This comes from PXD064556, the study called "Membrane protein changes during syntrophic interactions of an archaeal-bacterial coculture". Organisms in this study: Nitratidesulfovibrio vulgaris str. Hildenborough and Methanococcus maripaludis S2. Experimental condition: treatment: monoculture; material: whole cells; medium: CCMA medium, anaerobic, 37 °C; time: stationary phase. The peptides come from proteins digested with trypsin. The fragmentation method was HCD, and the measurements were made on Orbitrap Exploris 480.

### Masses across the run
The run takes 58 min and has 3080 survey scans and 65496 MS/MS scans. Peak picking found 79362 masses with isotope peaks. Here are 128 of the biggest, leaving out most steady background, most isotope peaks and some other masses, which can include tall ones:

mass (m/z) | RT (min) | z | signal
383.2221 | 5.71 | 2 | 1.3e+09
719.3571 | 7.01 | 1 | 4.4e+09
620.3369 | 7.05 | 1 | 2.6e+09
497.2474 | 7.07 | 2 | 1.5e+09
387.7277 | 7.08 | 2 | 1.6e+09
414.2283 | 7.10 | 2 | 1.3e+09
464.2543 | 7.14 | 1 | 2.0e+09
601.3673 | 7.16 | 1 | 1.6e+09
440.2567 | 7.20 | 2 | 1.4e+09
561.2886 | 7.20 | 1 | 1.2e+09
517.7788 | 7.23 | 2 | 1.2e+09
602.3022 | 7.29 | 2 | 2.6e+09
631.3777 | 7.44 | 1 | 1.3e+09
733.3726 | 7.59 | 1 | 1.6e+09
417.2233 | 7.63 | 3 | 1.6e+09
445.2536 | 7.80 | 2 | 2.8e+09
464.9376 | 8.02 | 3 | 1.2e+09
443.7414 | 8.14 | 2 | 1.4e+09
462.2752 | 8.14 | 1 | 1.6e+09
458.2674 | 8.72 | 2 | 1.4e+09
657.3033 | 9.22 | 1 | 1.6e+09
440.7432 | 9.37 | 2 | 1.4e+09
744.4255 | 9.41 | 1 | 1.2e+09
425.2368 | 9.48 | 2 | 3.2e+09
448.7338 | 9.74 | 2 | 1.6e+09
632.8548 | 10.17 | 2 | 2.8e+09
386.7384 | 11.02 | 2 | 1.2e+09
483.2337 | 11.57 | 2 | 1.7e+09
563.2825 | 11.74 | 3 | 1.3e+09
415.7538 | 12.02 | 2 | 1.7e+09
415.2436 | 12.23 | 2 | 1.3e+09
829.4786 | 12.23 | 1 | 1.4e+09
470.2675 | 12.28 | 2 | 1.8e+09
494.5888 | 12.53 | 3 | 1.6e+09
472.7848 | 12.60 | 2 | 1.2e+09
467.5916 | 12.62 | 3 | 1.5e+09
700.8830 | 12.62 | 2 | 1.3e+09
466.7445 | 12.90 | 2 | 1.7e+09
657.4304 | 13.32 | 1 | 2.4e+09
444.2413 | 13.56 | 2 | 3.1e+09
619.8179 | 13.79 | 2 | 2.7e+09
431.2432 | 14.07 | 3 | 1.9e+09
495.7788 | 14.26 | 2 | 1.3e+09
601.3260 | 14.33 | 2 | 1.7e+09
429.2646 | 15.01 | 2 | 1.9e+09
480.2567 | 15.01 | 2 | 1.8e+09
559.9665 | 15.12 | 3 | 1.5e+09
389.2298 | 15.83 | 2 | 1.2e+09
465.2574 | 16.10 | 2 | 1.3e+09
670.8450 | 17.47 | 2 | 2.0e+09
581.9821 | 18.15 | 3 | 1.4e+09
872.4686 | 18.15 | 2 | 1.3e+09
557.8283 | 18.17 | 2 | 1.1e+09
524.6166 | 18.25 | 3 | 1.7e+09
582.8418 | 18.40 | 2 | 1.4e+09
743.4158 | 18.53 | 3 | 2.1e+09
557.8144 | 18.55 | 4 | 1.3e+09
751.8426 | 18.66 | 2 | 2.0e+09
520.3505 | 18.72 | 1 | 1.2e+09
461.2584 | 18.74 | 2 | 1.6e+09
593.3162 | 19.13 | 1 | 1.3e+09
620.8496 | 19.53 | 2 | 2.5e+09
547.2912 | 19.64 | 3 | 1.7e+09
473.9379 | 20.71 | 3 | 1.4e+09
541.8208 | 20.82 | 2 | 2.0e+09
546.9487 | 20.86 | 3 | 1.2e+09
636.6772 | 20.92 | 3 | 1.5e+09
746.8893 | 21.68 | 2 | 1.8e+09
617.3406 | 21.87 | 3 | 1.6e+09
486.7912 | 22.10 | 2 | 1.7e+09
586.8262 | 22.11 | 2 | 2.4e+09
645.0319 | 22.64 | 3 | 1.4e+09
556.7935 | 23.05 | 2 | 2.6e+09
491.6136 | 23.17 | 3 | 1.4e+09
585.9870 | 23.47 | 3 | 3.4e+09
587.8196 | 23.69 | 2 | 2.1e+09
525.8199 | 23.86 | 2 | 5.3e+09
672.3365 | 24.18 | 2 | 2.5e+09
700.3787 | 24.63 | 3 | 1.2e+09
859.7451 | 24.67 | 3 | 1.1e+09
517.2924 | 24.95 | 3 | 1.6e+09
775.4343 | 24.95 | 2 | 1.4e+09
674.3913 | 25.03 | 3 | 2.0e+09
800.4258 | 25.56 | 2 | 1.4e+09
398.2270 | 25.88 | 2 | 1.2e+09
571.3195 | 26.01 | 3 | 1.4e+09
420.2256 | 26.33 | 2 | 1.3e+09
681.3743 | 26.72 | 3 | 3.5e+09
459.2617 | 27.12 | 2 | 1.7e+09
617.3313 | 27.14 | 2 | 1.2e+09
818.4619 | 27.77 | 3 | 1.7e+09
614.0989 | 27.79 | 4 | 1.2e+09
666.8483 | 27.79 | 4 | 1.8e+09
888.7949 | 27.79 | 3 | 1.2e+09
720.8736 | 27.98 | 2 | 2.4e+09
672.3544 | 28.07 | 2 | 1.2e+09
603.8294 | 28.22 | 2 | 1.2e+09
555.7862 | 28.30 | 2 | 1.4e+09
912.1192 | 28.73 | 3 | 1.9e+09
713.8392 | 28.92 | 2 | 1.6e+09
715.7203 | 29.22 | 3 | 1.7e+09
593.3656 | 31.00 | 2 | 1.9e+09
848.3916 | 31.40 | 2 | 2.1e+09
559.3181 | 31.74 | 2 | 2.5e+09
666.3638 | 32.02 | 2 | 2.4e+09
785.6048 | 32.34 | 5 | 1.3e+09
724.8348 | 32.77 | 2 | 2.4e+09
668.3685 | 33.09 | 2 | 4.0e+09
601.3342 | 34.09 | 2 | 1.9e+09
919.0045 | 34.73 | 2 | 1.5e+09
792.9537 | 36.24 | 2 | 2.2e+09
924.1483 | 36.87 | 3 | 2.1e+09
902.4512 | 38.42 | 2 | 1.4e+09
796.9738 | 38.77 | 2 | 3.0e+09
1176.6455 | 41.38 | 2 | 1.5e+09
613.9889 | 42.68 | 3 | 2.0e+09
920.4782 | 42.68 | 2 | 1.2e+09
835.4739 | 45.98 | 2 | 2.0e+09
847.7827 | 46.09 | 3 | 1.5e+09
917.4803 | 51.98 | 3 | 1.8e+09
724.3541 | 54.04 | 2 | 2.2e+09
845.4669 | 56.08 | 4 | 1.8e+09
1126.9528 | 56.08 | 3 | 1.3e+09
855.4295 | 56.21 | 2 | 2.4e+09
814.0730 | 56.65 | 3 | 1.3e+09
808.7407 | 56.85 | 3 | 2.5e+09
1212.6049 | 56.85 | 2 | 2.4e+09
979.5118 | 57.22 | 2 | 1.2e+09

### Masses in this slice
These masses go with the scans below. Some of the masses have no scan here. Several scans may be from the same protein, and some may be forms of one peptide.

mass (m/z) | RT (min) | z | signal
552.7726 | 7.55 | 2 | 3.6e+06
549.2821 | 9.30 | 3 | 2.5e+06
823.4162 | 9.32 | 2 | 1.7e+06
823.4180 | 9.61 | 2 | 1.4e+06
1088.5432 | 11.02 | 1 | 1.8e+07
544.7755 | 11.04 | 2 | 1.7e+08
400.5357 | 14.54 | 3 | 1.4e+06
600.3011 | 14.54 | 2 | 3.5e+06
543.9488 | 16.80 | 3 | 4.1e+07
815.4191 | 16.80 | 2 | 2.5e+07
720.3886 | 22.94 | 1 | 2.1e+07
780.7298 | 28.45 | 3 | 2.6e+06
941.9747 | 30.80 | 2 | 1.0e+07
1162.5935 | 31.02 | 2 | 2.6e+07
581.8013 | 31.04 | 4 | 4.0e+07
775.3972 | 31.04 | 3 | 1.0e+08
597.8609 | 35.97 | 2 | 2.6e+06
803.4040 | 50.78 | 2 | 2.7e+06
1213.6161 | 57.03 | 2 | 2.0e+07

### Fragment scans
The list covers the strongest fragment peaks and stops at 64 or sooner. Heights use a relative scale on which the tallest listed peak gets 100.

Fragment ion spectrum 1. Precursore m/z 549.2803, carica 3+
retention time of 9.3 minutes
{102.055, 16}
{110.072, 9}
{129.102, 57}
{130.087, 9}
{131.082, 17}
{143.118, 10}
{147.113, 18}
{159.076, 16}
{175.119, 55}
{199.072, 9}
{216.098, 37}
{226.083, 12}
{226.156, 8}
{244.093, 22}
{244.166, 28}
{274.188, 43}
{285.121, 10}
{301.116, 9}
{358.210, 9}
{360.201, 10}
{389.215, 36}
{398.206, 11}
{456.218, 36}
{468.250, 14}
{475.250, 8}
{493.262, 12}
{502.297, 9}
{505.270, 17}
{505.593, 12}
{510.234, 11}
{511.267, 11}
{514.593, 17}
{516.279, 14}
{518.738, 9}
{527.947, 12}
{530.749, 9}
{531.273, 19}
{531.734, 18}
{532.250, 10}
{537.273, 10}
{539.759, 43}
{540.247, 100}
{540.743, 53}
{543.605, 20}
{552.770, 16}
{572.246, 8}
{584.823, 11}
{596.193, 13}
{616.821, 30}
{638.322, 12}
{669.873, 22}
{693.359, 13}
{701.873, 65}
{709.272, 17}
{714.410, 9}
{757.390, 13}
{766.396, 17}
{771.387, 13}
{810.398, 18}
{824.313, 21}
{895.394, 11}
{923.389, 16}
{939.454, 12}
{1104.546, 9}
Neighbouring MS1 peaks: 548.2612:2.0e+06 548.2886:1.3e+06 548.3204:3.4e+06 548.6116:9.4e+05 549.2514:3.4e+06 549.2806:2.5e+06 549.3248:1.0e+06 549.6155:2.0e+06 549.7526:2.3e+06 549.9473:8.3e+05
Rank 1: NEGIKNM[+15.9949]EDKLNPK, very high, 99%
Source protein: 5,10-methenyltetrahydromethanopterin hydrogenase (hmd, Q6M0Z1)
Fragment matches: y1 = 147.11 | y2 = 244.17 | y3 = 358.21 | y6 = 714.41 | y9 = 1104.55 | y9++ = 552.77 | y10++ = 616.82 | y12++ = 701.87 | y12+++ = 468.25 | y13++ = 766.40 | y13+++ = 511.27 | b2 = 244.09 | b3 = 301.12 | y1-H2O = 129.10 | y1-NH3 = 130.09 | y2-H2O = 226.16 | y10-CH4SO++ = 584.82 | y12-CH4SO++ = 669.87 | y12-NH3++ = 693.36 | y13-H2O++ = 757.39 | b2-H2O = 226.08 | b6-H2O = 638.32 | a2 = 216.10 | precursor-CH4SO+++ = 527.95 | precursor-NH3+++ = 543.61 | imm(E) = 102.06

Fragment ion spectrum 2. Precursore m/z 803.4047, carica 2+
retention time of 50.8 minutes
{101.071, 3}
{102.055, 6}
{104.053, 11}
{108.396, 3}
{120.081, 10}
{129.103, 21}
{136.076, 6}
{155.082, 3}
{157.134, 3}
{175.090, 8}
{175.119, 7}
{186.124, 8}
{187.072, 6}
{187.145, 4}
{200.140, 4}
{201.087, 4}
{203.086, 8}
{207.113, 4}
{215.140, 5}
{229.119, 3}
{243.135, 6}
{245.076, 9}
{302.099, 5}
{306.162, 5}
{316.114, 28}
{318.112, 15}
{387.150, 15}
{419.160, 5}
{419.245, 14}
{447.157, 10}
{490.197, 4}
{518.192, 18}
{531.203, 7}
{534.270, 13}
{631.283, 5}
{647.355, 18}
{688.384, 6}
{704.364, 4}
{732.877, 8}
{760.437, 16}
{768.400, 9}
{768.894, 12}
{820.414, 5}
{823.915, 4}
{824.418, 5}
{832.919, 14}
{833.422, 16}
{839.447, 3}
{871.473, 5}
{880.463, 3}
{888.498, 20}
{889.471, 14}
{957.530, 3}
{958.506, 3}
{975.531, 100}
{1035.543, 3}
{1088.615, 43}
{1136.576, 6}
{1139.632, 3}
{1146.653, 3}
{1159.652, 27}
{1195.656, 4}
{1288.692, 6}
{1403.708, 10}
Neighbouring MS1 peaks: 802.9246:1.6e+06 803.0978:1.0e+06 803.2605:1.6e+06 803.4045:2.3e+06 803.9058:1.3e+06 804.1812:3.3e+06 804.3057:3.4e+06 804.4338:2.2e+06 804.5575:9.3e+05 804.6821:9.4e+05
Rank 1: MADEAISQILDLMR, very high, 99%
Source protein: 5,10-methenyltetrahydromethanopterin hydrogenase (hmd, Q6M0Z1)
Fragment matches: y1 = 175.12 | y2 = 306.16 | y3 = 419.25 | y4 = 534.27 | y5 = 647.36 | y6 = 760.44 | y7 = 888.50 | y8 = 975.53 | y9 = 1088.62 | y10 = 1159.65 | y11 = 1288.69 | y12 = 1403.71 | b2 = 203.09 | b3 = 318.11 | b4 = 447.16 | b5 = 518.19 | b6 = 631.28 | y7-NH3 = 871.47 | y8-H2O = 957.53 | y8-NH3 = 958.51 | a2 = 175.09 | a4 = 419.16 | a5 = 490.20 | internal AD = 187.07 | internal EA = 201.09 | internal LD = 229.12 | internal DE = 245.08 | internal ADE = 316.11 | internal ADEA = 387.15 | imm(Q) = 101.07 | imm(E) = 102.06 | imm(M) = 104.05

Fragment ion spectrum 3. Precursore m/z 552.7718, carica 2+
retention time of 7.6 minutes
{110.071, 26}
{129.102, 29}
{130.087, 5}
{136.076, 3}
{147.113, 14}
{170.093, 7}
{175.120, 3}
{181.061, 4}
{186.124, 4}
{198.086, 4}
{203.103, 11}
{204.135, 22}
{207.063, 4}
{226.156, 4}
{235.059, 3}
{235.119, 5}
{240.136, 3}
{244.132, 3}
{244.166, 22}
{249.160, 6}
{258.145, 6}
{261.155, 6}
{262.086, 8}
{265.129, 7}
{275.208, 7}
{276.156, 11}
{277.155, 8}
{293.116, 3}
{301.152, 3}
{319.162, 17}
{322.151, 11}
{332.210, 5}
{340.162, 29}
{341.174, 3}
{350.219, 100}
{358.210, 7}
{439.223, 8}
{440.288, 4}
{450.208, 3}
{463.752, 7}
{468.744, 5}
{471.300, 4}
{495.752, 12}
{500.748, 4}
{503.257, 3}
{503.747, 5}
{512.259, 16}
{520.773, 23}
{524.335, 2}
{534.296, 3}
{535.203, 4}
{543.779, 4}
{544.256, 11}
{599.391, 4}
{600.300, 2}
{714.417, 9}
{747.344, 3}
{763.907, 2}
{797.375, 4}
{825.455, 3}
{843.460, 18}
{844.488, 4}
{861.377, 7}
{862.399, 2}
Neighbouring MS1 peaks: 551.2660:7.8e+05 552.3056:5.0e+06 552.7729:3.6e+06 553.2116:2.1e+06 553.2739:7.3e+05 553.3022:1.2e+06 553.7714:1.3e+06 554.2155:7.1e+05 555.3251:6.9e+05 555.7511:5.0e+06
Compared with scan 1, this peptide measures about 541.29 Da lighter. The peaks in common include that scan's y1, y2, y3 and y6. Shifted by that mass, divided by the ion's charge: scan 1's y13++ to 495.75 (y8++ here).
Rank 1: NM[+15.9949]EDKLNPK, very high, 99%
Source protein: 5,10-methenyltetrahydromethanopterin hydrogenase (hmd, Q6M0Z1)
Fragment matches: y1 = 147.11 | y2 = 244.17 | y3 = 358.21 | y4 = 471.30 | y5 = 599.39 | y6 = 714.42 | y7 = 843.46 | y8++ = 495.75 | b2 = 262.09 | b6 = 747.34 | b7 = 861.38 | y1-H2O = 129.10 | y1-NH3 = 130.09 | y2-H2O = 226.16 | y7-H2O = 825.46 | y8-CH4SO++ = 463.75 | b2-CH4SO = 198.09 | precursor-CH4SO++ = 520.77 | precursor-NH3++ = 544.26

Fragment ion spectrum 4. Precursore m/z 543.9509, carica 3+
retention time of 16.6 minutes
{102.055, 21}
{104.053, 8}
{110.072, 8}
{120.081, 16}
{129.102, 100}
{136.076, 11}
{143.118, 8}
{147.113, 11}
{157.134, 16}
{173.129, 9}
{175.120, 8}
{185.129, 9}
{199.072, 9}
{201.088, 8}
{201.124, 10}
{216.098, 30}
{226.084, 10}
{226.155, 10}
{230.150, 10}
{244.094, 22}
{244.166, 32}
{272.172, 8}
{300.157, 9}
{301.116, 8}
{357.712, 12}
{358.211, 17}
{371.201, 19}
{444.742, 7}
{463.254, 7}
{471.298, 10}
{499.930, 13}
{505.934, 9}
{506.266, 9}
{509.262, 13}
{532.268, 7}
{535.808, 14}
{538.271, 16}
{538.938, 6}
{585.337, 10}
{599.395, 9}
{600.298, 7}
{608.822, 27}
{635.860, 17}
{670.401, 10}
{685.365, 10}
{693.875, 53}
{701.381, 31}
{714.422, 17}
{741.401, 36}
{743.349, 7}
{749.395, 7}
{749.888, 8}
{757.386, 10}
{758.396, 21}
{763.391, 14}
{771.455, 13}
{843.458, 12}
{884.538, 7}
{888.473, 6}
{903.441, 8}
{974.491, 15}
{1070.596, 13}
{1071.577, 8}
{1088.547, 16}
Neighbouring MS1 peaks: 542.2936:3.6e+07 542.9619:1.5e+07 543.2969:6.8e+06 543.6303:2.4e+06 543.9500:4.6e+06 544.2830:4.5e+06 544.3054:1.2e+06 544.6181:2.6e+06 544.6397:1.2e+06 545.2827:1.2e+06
Against scan 1, the neutral mass is about 15.99 Da lighter. Shared peaks include scan 1's b2, b3, y1, y2, y3 and y6. Moved by the same mass, divided by the ion's charge: that scan's y9 to 1088.55, y10++ to 608.82, y12++ to 693.88, y13++ to 758.40, y13+++ to 505.93.
Rank 1: NEGIKNMEDKLNPK, very high, 99%
Source protein: 5,10-methenyltetrahydromethanopterin hydrogenase (hmd, Q6M0Z1)
Fragment matches: y1 = 147.11 | y2 = 244.17 | y3 = 358.21 | y4 = 471.30 | y5 = 599.40 | y6 = 714.42 | y6++ = 357.71 | y7 = 843.46 | y8 = 974.49 | y9 = 1088.55 | y10++ = 608.82 | y12++ = 693.88 | y13++ = 758.40 | y13+++ = 505.93 | b2 = 244.09 | b3 = 301.12 | y1-H2O = 129.10 | y2-H2O = 226.16 | y12-NH3++ = 685.37 | y13-H2O++ = 749.40 | y13-NH3++ = 749.89 | b2-H2O = 226.08 | a2 = 216.10 | precursor-NH3+++ = 538.27 | internal EGI = 300.16 | imm(E) = 102.06 | imm(M) = 104.05 | y13+++ iso1 = 506.27
Probably mixed in: TKMTVGELTGNKVPR (3+, m/z 544.31): y1 = 175.12 | b2 = 230.15 | y2 = 272.17 | y6 = 670.40 | y7 = 771.46 | y8 = 884.54 | y10 = 1070.60

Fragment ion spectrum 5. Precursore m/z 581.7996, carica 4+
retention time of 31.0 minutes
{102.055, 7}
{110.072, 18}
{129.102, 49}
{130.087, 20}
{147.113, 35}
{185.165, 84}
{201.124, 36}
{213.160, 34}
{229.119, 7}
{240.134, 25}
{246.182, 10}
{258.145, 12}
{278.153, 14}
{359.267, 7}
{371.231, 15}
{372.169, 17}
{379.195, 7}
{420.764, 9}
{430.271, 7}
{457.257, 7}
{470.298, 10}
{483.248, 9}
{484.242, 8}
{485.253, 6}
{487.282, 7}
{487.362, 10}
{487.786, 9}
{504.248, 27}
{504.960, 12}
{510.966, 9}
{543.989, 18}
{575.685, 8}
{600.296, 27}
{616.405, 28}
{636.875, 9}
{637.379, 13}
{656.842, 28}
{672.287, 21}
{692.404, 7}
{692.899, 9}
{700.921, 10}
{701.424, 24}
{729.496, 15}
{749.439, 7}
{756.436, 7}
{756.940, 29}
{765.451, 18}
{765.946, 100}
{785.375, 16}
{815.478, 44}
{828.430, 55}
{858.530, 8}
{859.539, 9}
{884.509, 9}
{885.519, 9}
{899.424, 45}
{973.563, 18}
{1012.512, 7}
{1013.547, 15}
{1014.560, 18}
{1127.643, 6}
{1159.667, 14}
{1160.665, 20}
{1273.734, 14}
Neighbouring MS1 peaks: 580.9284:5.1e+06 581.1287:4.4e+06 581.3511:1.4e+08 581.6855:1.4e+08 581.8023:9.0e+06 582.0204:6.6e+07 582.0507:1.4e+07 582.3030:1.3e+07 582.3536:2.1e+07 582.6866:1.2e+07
Rank 1: DLGRDDLNIIAYHPGAVPEMK, very high, 99%
Source protein: 5,10-methenyltetrahydromethanopterin hydrogenase (hmd, Q6M0Z1)
Fragment matches: y1 = 147.11 | y2 = 278.15 | y4 = 504.25 | y8 = 828.43 | y9++ = 483.25 | y11++ = 600.30 | y12++ = 656.84 | b2 = 229.12 | b6 = 672.29 | b7 = 785.38 | b8 = 899.42 | b9 = 1012.51 | y1-H2O = 129.10 | y1-NH3 = 130.09 | a2 = 201.12 | a3 = 258.15 | internal AYH = 372.17 | internal IAYH = 485.25 | imm(E) = 102.06 | imm(H) = 110.07
Probably mixed in: LVEKISVDEIEKIVK (3+, m/z 581.35): b2 = 213.16 | y2 = 246.18 | y3 = 359.27 | b4 = 470.30 | y4 = 487.36 | y5 = 616.41 | y7 = 858.53 | b8 = 884.51 | y8 = 973.56 | b9 = 1013.55

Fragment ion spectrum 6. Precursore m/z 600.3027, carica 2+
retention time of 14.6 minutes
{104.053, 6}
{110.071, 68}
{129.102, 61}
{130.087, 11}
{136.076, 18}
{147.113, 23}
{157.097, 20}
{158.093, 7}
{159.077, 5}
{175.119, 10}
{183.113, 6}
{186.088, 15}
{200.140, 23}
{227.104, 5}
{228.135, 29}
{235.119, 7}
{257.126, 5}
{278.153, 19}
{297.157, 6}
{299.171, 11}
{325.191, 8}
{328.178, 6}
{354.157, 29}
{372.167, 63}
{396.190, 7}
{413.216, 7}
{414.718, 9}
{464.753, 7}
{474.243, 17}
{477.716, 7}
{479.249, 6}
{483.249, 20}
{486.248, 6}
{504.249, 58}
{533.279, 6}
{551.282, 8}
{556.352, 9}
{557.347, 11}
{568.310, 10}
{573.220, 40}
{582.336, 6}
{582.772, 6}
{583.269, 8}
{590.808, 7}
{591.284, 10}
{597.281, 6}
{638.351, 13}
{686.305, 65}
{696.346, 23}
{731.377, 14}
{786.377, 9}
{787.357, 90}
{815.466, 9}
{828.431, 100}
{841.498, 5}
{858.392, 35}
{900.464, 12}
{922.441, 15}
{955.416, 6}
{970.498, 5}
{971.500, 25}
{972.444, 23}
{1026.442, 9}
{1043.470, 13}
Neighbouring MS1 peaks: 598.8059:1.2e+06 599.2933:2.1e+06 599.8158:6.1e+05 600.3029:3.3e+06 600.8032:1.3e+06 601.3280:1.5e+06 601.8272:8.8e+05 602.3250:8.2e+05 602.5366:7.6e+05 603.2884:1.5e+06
Relative to scan 5, this peptide measures about 1124.58 Da lighter. Shared peaks include that scan's y1, y2, y4, y8 and y9++.
Rank 1: AYHPGAVPEMK, very high, 99%
Source protein: 5,10-methenyltetrahydromethanopterin hydrogenase (hmd, Q6M0Z1)
Fragment matches: y1 = 147.11 | y2 = 278.15 | y4 = 504.25 | y7 = 731.38 | y8 = 828.43 | y8++ = 414.72 | y9++ = 483.25 | b3 = 372.17 | b6 = 597.28 | b7 = 696.35 | b9 = 922.44 | y1-H2O = 129.10 | y1-NH3 = 130.09 | y9-H2O++ = 474.24 | b3-H2O = 354.16 | internal PE = 227.10 | internal GAV = 228.14 | internal HP = 235.12 | internal PGAVPE = 551.28 | imm(M) = 104.05 | imm(H) = 110.07 | imm(Y) = 136.08

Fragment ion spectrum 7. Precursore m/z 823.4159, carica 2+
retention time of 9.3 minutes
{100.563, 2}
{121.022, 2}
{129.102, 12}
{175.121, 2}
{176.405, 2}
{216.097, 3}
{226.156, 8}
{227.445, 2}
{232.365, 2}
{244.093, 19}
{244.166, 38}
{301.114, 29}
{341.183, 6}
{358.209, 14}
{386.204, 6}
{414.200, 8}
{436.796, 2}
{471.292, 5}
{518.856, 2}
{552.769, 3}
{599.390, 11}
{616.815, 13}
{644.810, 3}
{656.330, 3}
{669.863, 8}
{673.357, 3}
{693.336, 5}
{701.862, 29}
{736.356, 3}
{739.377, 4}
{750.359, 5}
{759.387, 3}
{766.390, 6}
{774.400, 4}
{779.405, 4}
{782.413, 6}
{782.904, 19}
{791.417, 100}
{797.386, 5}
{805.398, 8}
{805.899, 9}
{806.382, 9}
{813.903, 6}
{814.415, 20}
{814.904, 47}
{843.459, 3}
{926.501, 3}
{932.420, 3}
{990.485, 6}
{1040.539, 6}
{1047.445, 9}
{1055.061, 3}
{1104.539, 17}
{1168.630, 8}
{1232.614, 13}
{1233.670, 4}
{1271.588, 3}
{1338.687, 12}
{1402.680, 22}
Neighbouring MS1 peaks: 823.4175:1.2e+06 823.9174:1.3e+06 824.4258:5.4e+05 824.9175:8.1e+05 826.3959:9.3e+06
Same neutral mass as scan 1, at another charge and at about the same time. Shared peaks include that scan's b3, y2, y3, y9, y9++, y10++, y12++ and y13++.
Rank 1: NEGIKNM[+15.9949]EDKLNPK, very high, 99%
Source protein: 5,10-methenyltetrahydromethanopterin hydrogenase (hmd, Q6M0Z1)
Fragment matches: y2 = 244.17 | y3 = 358.21 | y4 = 471.29 | y5 = 599.39 | y7 = 843.46 | y8 = 990.49 | y9 = 1104.54 | y9++ = 552.77 | y10 = 1232.61 | y10++ = 616.82 | y11++ = 673.36 | y12++ = 701.86 | y13++ = 766.39 | b2 = 244.09 | b3 = 301.11 | b4 = 414.20 | b6 = 656.33 | b8 = 932.42 | b9 = 1047.45 | b11++ = 644.81 | b12 = 1402.68 | b13++ = 750.36 | y1-H2O = 129.10 | y2-H2O = 226.16 | y3-NH3 = 341.18 | y9-CH4SO = 1040.54 | y10-CH4SO = 1168.63 | b7-CH4SO = 739.38 | b11-NH3 = 1271.59 | a2 = 216.10 | a4 = 386.20 | precursor-CH4SO++ = 791.42 | precursor-H2O++ = 814.42 | precursor-NH3++ = 814.90

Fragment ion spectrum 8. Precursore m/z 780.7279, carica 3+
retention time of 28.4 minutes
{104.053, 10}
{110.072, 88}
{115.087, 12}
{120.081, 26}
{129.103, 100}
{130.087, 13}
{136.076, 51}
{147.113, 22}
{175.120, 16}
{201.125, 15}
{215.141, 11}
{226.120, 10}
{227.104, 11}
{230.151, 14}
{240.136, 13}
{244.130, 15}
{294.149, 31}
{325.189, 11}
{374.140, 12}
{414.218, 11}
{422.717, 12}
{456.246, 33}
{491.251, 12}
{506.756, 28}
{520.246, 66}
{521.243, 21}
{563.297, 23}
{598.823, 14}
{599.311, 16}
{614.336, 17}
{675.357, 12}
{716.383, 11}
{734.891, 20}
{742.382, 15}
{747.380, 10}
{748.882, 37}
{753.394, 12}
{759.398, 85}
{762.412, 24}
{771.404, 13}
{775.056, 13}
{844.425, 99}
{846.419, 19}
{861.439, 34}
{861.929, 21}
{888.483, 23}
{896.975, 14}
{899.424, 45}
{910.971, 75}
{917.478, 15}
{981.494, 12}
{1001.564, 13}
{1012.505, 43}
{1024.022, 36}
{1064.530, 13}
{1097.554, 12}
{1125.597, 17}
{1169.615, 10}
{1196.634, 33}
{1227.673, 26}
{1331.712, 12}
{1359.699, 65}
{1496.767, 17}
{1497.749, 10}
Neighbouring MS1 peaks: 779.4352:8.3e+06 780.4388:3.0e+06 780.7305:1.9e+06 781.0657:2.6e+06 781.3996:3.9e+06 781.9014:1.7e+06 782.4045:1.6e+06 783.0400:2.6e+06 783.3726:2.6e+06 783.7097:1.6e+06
Relative to scan 5, this peptide measures about 15.99 Da heavier. Recurring here: that scan's b8, b9 and y1. Moved by the same mass, divided by the ion's charge: that scan's y2 to 294.15, y4 to 520.25, y8 to 844.43, y9++ to 491.25.
Rank 1: DLGRDDLNIIAYHPGAVPEM[+15.9949]K, very high, 99%
Source protein: 5,10-methenyltetrahydromethanopterin hydrogenase (hmd, Q6M0Z1)
Fragment matches: y1 = 147.11 | y2 = 294.15 | y4 = 520.25 | y7 = 747.38 | y8 = 844.43 | y8++ = 422.72 | y9 = 981.49 | y9++ = 491.25 | b8 = 899.42 | b9 = 1012.51 | b9++ = 506.76 | b10 = 1125.60 | b10++ = 563.30 | b11 = 1196.63 | b11++ = 598.82 | b12 = 1359.70 | b13 = 1496.77 | b13++ = 748.88 | b16++ = 861.44 | b17++ = 910.97 | b19++ = 1024.02 | b20++ = 1097.55 | y1-H2O = 129.10 | y1-NH3 = 130.09 | y2-CH4SO = 230.15 | y4-CH4SO = 456.25 | a2 = 201.13 | precursor-CH4SO+++ = 759.40 | precursor-NH3+++ = 775.06 | internal PGA = 226.12 | internal PE = 227.10 | internal PGAV = 325.19 | internal PEM[+15.9949] = 374.14 | imm(M) = 104.05 | imm(H) = 110.07 | imm(Y) = 136.08

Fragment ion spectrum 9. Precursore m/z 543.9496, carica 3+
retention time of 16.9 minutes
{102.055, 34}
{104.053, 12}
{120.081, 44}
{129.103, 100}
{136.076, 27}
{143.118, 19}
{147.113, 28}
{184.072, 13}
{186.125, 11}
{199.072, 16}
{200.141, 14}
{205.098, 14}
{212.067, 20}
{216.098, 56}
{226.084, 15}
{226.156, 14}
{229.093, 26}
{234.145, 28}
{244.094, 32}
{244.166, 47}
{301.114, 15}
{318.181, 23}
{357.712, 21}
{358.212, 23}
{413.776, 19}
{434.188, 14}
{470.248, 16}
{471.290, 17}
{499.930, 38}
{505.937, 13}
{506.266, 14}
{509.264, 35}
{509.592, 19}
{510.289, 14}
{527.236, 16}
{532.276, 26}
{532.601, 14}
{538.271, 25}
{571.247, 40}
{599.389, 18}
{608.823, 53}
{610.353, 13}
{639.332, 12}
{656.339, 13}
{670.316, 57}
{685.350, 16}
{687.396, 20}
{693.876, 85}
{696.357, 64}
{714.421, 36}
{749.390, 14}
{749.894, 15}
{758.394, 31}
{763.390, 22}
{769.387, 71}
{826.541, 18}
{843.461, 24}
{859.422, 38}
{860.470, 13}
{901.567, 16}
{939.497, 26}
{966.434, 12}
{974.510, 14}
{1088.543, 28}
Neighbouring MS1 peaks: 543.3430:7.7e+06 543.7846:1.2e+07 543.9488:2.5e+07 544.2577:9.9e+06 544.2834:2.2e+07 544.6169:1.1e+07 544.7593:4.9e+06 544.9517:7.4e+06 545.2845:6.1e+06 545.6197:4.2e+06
Same precursor as scan 4 and at about the same time. The peaks in common include scan 4's y6, y6++, y7, y9, y10++, y12++, y13++ and y13+++.
Rank 1: NEGIKNMEDKLNPK, very high, 99%
Source protein: 5,10-methenyltetrahydromethanopterin hydrogenase (hmd, Q6M0Z1)
Fragment matches: y1 = 147.11 | y2 = 244.17 | y3 = 358.21 | y4 = 471.29 | y5 = 599.39 | y6 = 714.42 | y6++ = 357.71 | y7 = 843.46 | y9 = 1088.54 | y10++ = 608.82 | y12++ = 693.88 | y13++ = 758.39 | y13+++ = 505.94 | b2 = 244.09 | b3 = 301.11 | b6 = 656.34 | y1-H2O = 129.10 | y2-H2O = 226.16 | y13-H2O++ = 749.39 | b2-H2O = 226.08 | a2 = 216.10 | precursor-NH3+++ = 538.27 | imm(E) = 102.06 | imm(M) = 104.05 | y13+++ iso1 = 506.27 | y13-H2O++ iso1 = 749.89

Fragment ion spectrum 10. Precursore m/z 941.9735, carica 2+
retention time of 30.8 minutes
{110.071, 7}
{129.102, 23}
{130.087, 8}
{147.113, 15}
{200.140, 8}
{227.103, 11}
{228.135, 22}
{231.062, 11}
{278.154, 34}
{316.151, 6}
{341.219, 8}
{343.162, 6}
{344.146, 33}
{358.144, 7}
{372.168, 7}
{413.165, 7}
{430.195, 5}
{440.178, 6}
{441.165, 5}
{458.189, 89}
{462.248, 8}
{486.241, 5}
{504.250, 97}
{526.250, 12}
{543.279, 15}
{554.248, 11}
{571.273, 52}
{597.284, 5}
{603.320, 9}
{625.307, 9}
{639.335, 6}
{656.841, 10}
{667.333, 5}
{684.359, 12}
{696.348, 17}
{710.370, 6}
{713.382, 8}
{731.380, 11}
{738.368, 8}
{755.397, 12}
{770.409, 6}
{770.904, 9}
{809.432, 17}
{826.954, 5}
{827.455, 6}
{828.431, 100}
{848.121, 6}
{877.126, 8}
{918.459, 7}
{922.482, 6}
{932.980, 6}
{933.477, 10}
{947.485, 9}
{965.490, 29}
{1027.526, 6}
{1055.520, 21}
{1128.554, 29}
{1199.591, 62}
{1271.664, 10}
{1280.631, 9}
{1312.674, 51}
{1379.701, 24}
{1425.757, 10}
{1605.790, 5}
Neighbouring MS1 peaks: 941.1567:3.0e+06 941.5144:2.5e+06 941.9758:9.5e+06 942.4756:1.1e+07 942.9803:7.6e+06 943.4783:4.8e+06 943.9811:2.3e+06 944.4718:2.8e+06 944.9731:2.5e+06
Against scan 5, the neutral mass is about 441.24 Da lighter. Shared peaks include that scan's y1, y2, y4, y8 and y12++. Moved by the same mass: that scan's b7 to 344.15 (b3 here), b8 to 458.19 (b4 here), b9 to 571.27 (b5 here).
Rank 1: DDLNIIAYHPGAVPEMK, very high, 99%
Source protein: 5,10-methenyltetrahydromethanopterin hydrogenase (hmd, Q6M0Z1)
Fragment matches: y1 = 147.11 | y2 = 278.15 | y4 = 504.25 | y5 = 603.32 | y7 = 731.38 | y8 = 828.43 | y9 = 965.49 | y10 = 1128.55 | y11 = 1199.59 | y12 = 1312.67 | y12++ = 656.84 | y13 = 1425.76 | y13++ = 713.38 | y14++ = 770.41 | y15++ = 826.95 | b2 = 231.06 | b3 = 344.15 | b4 = 458.19 | b5 = 571.27 | b6 = 684.36 | b7 = 755.40 | b8 = 918.46 | b9 = 1055.52 | b12 = 1280.63 | b13 = 1379.70 | b15 = 1605.79 | y1-H2O = 129.10 | y1-NH3 = 130.09 | y4-H2O = 486.24 | y9-H2O = 947.49 | b4-H2O = 440.18 | b4-NH3 = 441.17 | b5-NH3 = 554.25 | b6-NH3 = 667.33 | b7-NH3 = 738.37 | a3 = 316.15 | a4 = 430.20 | a5 = 543.28 | a9 = 1027.53 | internal LN-CO = 200.14 | internal PE = 227.10 | internal LN = 228.14 | internal LNI = 341.22 | internal DLN = 343.16 | internal PEM = 358.14 | internal AYH = 372.17 | imm(H) = 110.07 | y14++ iso1 = 770.90 | y15++ iso1 = 827.46

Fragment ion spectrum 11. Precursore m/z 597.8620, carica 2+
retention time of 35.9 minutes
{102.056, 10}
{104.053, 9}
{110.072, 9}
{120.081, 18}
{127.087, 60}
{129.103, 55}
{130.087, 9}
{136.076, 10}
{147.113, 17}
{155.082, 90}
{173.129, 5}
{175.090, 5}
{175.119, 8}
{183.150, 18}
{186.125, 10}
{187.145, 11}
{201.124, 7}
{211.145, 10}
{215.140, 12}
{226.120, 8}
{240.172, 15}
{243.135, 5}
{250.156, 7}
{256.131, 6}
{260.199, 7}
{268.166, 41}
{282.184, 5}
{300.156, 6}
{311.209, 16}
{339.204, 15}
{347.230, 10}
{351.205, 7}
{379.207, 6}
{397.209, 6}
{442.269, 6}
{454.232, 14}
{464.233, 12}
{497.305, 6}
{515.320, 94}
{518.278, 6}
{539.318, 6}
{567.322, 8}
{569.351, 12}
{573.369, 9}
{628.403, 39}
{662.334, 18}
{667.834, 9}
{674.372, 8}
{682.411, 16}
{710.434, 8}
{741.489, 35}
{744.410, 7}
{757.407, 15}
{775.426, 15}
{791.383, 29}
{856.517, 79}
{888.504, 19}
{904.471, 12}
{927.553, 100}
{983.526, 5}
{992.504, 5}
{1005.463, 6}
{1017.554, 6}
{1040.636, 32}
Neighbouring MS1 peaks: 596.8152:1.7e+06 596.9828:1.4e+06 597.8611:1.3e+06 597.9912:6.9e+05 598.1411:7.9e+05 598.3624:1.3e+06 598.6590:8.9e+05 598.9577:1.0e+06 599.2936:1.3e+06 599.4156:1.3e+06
Rank 1: GPLADILPASLK, very high, 99%
Source protein: 5,10-methenyltetrahydromethanopterin hydrogenase (hmd, Q6M0Z1)
Fragment matches: y1 = 147.11 | y2 = 260.20 | y3 = 347.23 | y5 = 515.32 | y6 = 628.40 | y7 = 741.49 | y8 = 856.52 | y9 = 927.55 | y10 = 1040.64 | y11++ = 569.35 | b2 = 155.08 | b3 = 268.17 | b4 = 339.20 | b5 = 454.23 | b6 = 567.32 | y1-H2O = 129.10 | y1-NH3 = 130.09 | y5-H2O = 497.31 | b3-H2O = 250.16 | a2 = 127.09 | a3 = 240.17 | a4 = 311.21 | a6 = 539.32 | internal SL-CO = 173.13 | internal PL-CO = 183.15 | internal SL = 201.12 | internal PL = 211.15 | internal PAS = 256.13 | internal PLA = 282.18 | internal LAD = 300.16 | internal PLAD = 397.21

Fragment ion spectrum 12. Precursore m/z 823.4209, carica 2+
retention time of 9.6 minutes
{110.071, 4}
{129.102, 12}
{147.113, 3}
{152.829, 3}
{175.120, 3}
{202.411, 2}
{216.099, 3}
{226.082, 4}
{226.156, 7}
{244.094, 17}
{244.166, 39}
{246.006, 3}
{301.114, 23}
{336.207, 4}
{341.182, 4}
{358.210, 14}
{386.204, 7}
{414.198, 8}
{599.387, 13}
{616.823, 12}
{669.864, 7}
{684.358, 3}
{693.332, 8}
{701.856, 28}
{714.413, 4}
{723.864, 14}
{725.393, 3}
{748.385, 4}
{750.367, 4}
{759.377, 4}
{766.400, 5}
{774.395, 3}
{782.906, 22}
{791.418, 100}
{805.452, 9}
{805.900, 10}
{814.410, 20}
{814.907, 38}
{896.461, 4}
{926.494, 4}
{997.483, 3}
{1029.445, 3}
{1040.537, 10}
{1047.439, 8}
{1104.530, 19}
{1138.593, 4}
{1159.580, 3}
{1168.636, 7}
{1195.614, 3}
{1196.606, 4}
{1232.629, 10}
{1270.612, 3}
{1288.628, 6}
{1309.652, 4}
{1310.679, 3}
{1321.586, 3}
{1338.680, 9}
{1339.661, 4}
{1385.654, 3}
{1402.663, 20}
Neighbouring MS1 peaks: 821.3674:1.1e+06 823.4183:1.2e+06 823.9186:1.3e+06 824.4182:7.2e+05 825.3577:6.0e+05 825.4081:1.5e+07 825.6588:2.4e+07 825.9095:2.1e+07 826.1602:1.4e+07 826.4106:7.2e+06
The same neutral mass as scan 1, at another charge and at about the same time. Shared peaks include that scan's b3, y1, y2, y3, y6, y9, y10++ and y13++.
Rank 1: NEGIKNM[+15.9949]EDKLNPK, very high, 99%
Source protein: 5,10-methenyltetrahydromethanopterin hydrogenase (hmd, Q6M0Z1)
Fragment matches: y1 = 147.11 | y2 = 244.17 | y3 = 358.21 | y5 = 599.39 | y6 = 714.41 | y9 = 1104.53 | y10 = 1232.63 | y10++ = 616.82 | y13++ = 766.40 | b2 = 244.09 | b3 = 301.11 | b4 = 414.20 | b9 = 1047.44 | b11 = 1288.63 | b12 = 1402.66 | b13++ = 750.37 | y1-H2O = 129.10 | y2-H2O = 226.16 | y3-NH3 = 341.18 | y8-CH4SO = 926.49 | y9-CH4SO = 1040.54 | y10-CH4SO = 1168.64 | b2-H2O = 226.08 | b9-H2O = 1029.45 | b11-H2O = 1270.61 | b12-NH3 = 1385.65 | b12-NH3++ = 693.33 | a2 = 216.10 | a4 = 386.20 | precursor-CH4SO++ = 791.42 | precursor-H2O++ = 814.41 | precursor-NH3++ = 814.91

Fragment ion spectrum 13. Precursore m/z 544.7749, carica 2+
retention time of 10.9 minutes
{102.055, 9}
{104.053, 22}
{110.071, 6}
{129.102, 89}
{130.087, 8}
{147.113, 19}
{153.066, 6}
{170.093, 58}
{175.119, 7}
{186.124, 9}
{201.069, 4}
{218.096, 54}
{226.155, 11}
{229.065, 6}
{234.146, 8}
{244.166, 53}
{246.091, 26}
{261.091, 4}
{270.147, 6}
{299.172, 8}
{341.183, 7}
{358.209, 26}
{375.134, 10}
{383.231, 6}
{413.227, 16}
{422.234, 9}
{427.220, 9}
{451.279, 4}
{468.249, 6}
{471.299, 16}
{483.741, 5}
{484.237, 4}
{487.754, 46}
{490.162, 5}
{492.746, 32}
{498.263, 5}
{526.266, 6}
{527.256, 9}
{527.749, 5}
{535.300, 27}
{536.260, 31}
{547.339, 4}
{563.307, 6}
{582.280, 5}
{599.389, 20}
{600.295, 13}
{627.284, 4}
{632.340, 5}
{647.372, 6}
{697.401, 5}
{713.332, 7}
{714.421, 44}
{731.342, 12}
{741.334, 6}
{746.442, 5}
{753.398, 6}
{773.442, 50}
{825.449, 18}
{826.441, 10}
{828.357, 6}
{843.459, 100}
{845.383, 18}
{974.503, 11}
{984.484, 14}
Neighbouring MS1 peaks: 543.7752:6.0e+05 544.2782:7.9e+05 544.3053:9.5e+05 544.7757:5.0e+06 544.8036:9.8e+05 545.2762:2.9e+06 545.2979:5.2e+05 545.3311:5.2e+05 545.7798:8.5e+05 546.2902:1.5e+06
Compared with scan 3, the neutral mass is about 15.99 Da lighter. The peaks in common include that scan's y1, y2, y3, y4, y5, y6 and y7. Shifted by that mass, divided by the ion's charge: scan 3's b2 to 246.09, b6 to 731.34, b7 to 845.38, y8++ to 487.75.
Rank 1: NMEDKLNPK, very high, 99%
Source protein: 5,10-methenyltetrahydromethanopterin hydrogenase (hmd, Q6M0Z1)
Fragment matches: y1 = 147.11 | y2 = 244.17 | y3 = 358.21 | y4 = 471.30 | y5 = 599.39 | y6 = 714.42 | y7 = 843.46 | y7++ = 422.23 | y8 = 974.50 | y8++ = 487.75 | b2 = 246.09 | b3 = 375.13 | b4 = 490.16 | b6 = 731.34 | b7 = 845.38 | y1-H2O = 129.10 | y1-NH3 = 130.09 | y2-H2O = 226.16 | y3-NH3 = 341.18 | y7-H2O = 825.45 | y7-NH3 = 826.44 | y7-H2O++ = 413.23 | b2-NH3 = 229.07 | b6-H2O = 713.33 | b7-NH3 = 828.36 | a2 = 218.10 | precursor-NH3++ = 536.26 | internal ME = 261.09 | imm(E) = 102.06 | imm(M) = 104.05

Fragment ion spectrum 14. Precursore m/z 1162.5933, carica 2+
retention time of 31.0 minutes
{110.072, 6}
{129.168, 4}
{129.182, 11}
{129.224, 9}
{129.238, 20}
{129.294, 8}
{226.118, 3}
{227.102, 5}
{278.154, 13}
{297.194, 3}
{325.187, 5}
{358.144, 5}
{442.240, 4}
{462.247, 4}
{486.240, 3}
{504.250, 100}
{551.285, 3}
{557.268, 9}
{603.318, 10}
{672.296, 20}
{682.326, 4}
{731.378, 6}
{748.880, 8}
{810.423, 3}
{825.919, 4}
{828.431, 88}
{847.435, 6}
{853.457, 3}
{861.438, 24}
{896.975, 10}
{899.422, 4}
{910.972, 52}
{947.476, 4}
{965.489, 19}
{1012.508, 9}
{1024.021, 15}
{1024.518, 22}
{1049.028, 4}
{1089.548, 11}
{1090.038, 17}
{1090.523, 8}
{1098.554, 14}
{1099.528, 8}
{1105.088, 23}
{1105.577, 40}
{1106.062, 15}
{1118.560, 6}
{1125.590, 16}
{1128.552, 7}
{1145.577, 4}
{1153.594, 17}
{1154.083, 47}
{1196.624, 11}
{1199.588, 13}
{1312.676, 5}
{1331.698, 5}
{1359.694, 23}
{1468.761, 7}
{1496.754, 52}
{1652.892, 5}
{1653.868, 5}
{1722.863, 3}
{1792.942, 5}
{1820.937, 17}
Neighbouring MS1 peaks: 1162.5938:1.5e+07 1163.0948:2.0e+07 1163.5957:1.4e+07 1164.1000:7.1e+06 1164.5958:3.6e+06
The same neutral mass as scan 5, in a different charge state and at about the same time. Shared peaks include that scan's b6, b8, b9, y2, y4 and y8.
Rank 1: DLGRDDLNIIAYHPGAVPEMK, very high, 99%
Source protein: 5,10-methenyltetrahydromethanopterin hydrogenase (hmd, Q6M0Z1)
Fragment matches: y2 = 278.15 | y4 = 504.25 | y5 = 603.32 | y7 = 731.38 | y8 = 828.43 | y9 = 965.49 | y10 = 1128.55 | y11 = 1199.59 | y12 = 1312.68 | y15 = 1652.89 | y20++ = 1105.09 | b4 = 442.24 | b5 = 557.27 | b6 = 672.30 | b8 = 899.42 | b9 = 1012.51 | b10 = 1125.59 | b11 = 1196.62 | b12 = 1359.69 | b13 = 1496.75 | b13++ = 748.88 | b15++ = 825.92 | b16++ = 861.44 | b17 = 1820.94 | b17++ = 910.97 | b19++ = 1024.02 | b20++ = 1089.55 | y4-H2O = 486.24 | y8-H2O = 810.42 | y9-H2O = 947.48 | a12 = 1331.70 | a13 = 1468.76 | a17 = 1792.94 | precursor-H2O++ = 1153.59 | precursor-NH3++ = 1154.08 | internal PGA = 226.12 | internal PE = 227.10 | internal PGAV = 325.19 | internal PEM = 358.14 | internal PGAVPE = 551.29 | imm(H) = 110.07 | b19++ iso1 = 1024.52

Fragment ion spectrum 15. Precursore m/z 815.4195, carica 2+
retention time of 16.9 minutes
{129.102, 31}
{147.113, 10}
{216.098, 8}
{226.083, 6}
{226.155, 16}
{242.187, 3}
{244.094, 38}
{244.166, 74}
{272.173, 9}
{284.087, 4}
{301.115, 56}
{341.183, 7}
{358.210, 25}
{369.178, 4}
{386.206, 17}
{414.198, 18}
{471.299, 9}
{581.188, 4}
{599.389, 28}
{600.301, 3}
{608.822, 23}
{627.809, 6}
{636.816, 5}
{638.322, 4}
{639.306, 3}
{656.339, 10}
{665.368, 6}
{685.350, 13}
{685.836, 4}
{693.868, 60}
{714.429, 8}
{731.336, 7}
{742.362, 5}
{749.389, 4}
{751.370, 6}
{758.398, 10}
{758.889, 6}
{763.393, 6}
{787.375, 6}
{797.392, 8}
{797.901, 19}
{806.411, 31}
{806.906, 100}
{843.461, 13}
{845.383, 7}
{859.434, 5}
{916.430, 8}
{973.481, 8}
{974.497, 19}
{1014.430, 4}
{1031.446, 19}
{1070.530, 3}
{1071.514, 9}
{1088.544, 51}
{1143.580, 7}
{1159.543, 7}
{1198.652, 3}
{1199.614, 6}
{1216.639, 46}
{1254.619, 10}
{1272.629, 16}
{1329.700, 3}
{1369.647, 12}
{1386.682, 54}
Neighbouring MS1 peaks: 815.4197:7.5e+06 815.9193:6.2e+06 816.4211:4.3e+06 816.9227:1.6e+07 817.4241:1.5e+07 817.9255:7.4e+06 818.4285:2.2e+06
The same neutral mass as scan 9, at another charge and at about the same time. The peaks in common include scan 9's y3, y4, y5, y7, y9, y10++, y12++ and y13++.
Rank 1: NEGIKNMEDKLNPK, very high, 99%
Source protein: 5,10-methenyltetrahydromethanopterin hydrogenase (hmd, Q6M0Z1)
Fragment matches: y1 = 147.11 | y2 = 244.17 | y3 = 358.21 | y4 = 471.30 | y5 = 599.39 | y7 = 843.46 | y8 = 974.50 | y9 = 1088.54 | y10 = 1216.64 | y10++ = 608.82 | y11++ = 665.37 | y12++ = 693.87 | y13++ = 758.40 | b2 = 244.09 | b3 = 301.12 | b4 = 414.20 | b6 = 656.34 | b7 = 787.38 | b8 = 916.43 | b9 = 1031.45 | b10 = 1159.54 | b11 = 1272.63 | b11++ = 636.82 | b12 = 1386.68 | b13++ = 742.36 | y1-H2O = 129.10 | y2-H2O = 226.16 | y3-NH3 = 341.18 | y9-H2O = 1070.53 | y9-NH3 = 1071.51 | y10-NH3 = 1199.61 | y10-NH3++ = 600.30 | y13-H2O++ = 749.39 | b2-H2O = 226.08 | b3-NH3 = 284.09 | b6-H2O = 638.32 | b6-NH3 = 639.31 | b9-NH3 = 1014.43 | b11-H2O = 1254.62 | b11-H2O++ = 627.81 | b12-NH3 = 1369.65 | a2 = 216.10 | a4 = 386.21 | precursor-H2O++ = 806.41 | precursor-NH3++ = 806.91 | internal IK = 242.19

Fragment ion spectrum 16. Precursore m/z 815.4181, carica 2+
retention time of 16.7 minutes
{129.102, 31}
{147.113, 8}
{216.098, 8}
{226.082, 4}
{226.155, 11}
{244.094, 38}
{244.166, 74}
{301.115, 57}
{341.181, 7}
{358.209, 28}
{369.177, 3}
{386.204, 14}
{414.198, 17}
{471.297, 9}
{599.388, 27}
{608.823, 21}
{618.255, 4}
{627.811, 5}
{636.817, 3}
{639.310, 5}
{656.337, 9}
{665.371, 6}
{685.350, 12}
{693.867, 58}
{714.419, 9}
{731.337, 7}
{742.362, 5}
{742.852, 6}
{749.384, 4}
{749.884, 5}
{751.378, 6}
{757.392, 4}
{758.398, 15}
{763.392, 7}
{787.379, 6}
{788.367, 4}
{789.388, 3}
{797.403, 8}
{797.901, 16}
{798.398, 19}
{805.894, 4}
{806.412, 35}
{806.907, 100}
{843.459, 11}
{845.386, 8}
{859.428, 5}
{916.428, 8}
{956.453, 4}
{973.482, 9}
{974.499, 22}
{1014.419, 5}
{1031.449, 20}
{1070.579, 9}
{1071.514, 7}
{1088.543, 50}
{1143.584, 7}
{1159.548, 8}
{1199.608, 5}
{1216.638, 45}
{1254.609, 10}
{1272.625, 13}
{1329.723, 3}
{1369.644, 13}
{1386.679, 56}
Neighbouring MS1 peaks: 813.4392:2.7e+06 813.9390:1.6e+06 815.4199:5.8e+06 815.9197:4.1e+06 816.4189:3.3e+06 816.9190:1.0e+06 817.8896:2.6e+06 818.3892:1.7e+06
Same precursor as scan 15 and at about the same time. The peaks in common include scan 15's y5, y7, y8, y9, y10, y10++, y11++ and y13++.
Rank 1: NEGIKNMEDKLNPK, very high, 99%
Source protein: 5,10-methenyltetrahydromethanopterin hydrogenase (hmd, Q6M0Z1)
Fragment matches: y1 = 147.11 | y2 = 244.17 | y3 = 358.21 | y4 = 471.30 | y5 = 599.39 | y6 = 714.42 | y7 = 843.46 | y8 = 974.50 | y9 = 1088.54 | y10 = 1216.64 | y10++ = 608.82 | y11 = 1329.72 | y11++ = 665.37 | y13++ = 758.40 | b2 = 244.09 | b3 = 301.12 | b4 = 414.20 | b6 = 656.34 | b7 = 787.38 | b8 = 916.43 | b9 = 1031.45 | b10 = 1159.55 | b11 = 1272.63 | b11++ = 636.82 | b12 = 1386.68 | b13++ = 742.36 | y1-H2O = 129.10 | y2-H2O = 226.16 | y3-NH3 = 341.18 | y9-NH3 = 1071.51 | y10-NH3 = 1199.61 | y13-NH3++ = 749.88 | b2-H2O = 226.08 | b6-NH3 = 639.31 | b9-NH3 = 1014.42 | b11-H2O = 1254.61 | b11-H2O++ = 627.81 | b12-NH3 = 1369.64 | a2 = 216.10 | a4 = 386.20 | precursor-H2O++ = 806.41 | precursor-NH3++ = 806.91

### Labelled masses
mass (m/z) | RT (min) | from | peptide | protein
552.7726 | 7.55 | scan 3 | NM[+15.9949]EDKLNPK | hmd
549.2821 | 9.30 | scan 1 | NEGIKNM[+15.9949]EDKLNPK | hmd
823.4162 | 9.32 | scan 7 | NEGIKNM[+15.9949]EDKLNPK | hmd
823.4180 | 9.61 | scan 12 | NEGIKNM[+15.9949]EDKLNPK | hmd
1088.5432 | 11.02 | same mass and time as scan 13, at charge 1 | NMEDKLNPK | hmd
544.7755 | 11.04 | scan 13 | NMEDKLNPK | hmd
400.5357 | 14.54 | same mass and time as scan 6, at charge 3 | AYHPGAVPEMK | hmd
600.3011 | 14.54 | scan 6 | AYHPGAVPEMK | hmd
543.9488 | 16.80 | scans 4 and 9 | NEGIKNMEDKLNPK | hmd
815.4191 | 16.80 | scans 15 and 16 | NEGIKNMEDKLNPK | hmd
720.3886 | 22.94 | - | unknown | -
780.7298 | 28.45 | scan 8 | DLGRDDLNIIAYHPGAVPEM[+15.9949]K | hmd
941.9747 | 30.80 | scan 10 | DDLNIIAYHPGAVPEMK | hmd
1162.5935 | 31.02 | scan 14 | DLGRDDLNIIAYHPGAVPEMK | hmd
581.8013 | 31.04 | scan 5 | DLGRDDLNIIAYHPGAVPEMK | hmd
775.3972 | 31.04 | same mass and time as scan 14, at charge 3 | DLGRDDLNIIAYHPGAVPEMK | hmd
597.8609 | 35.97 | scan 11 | GPLADILPASLK | hmd
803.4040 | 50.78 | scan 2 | MADEAISQILDLMR | hmd
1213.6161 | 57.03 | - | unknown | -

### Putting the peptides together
- Scans 1, 2, 3, 4, 5, 6, 7, 8, 9, 10, 11, 12, 13, 14, 15 and 16: 7 peptides of 5,10-methenyltetrahydromethanopterin hydrogenase (hmd, Q6M0Z1). These scans cover residues 189-209, 285-312 and 324-335 of its 354 residues.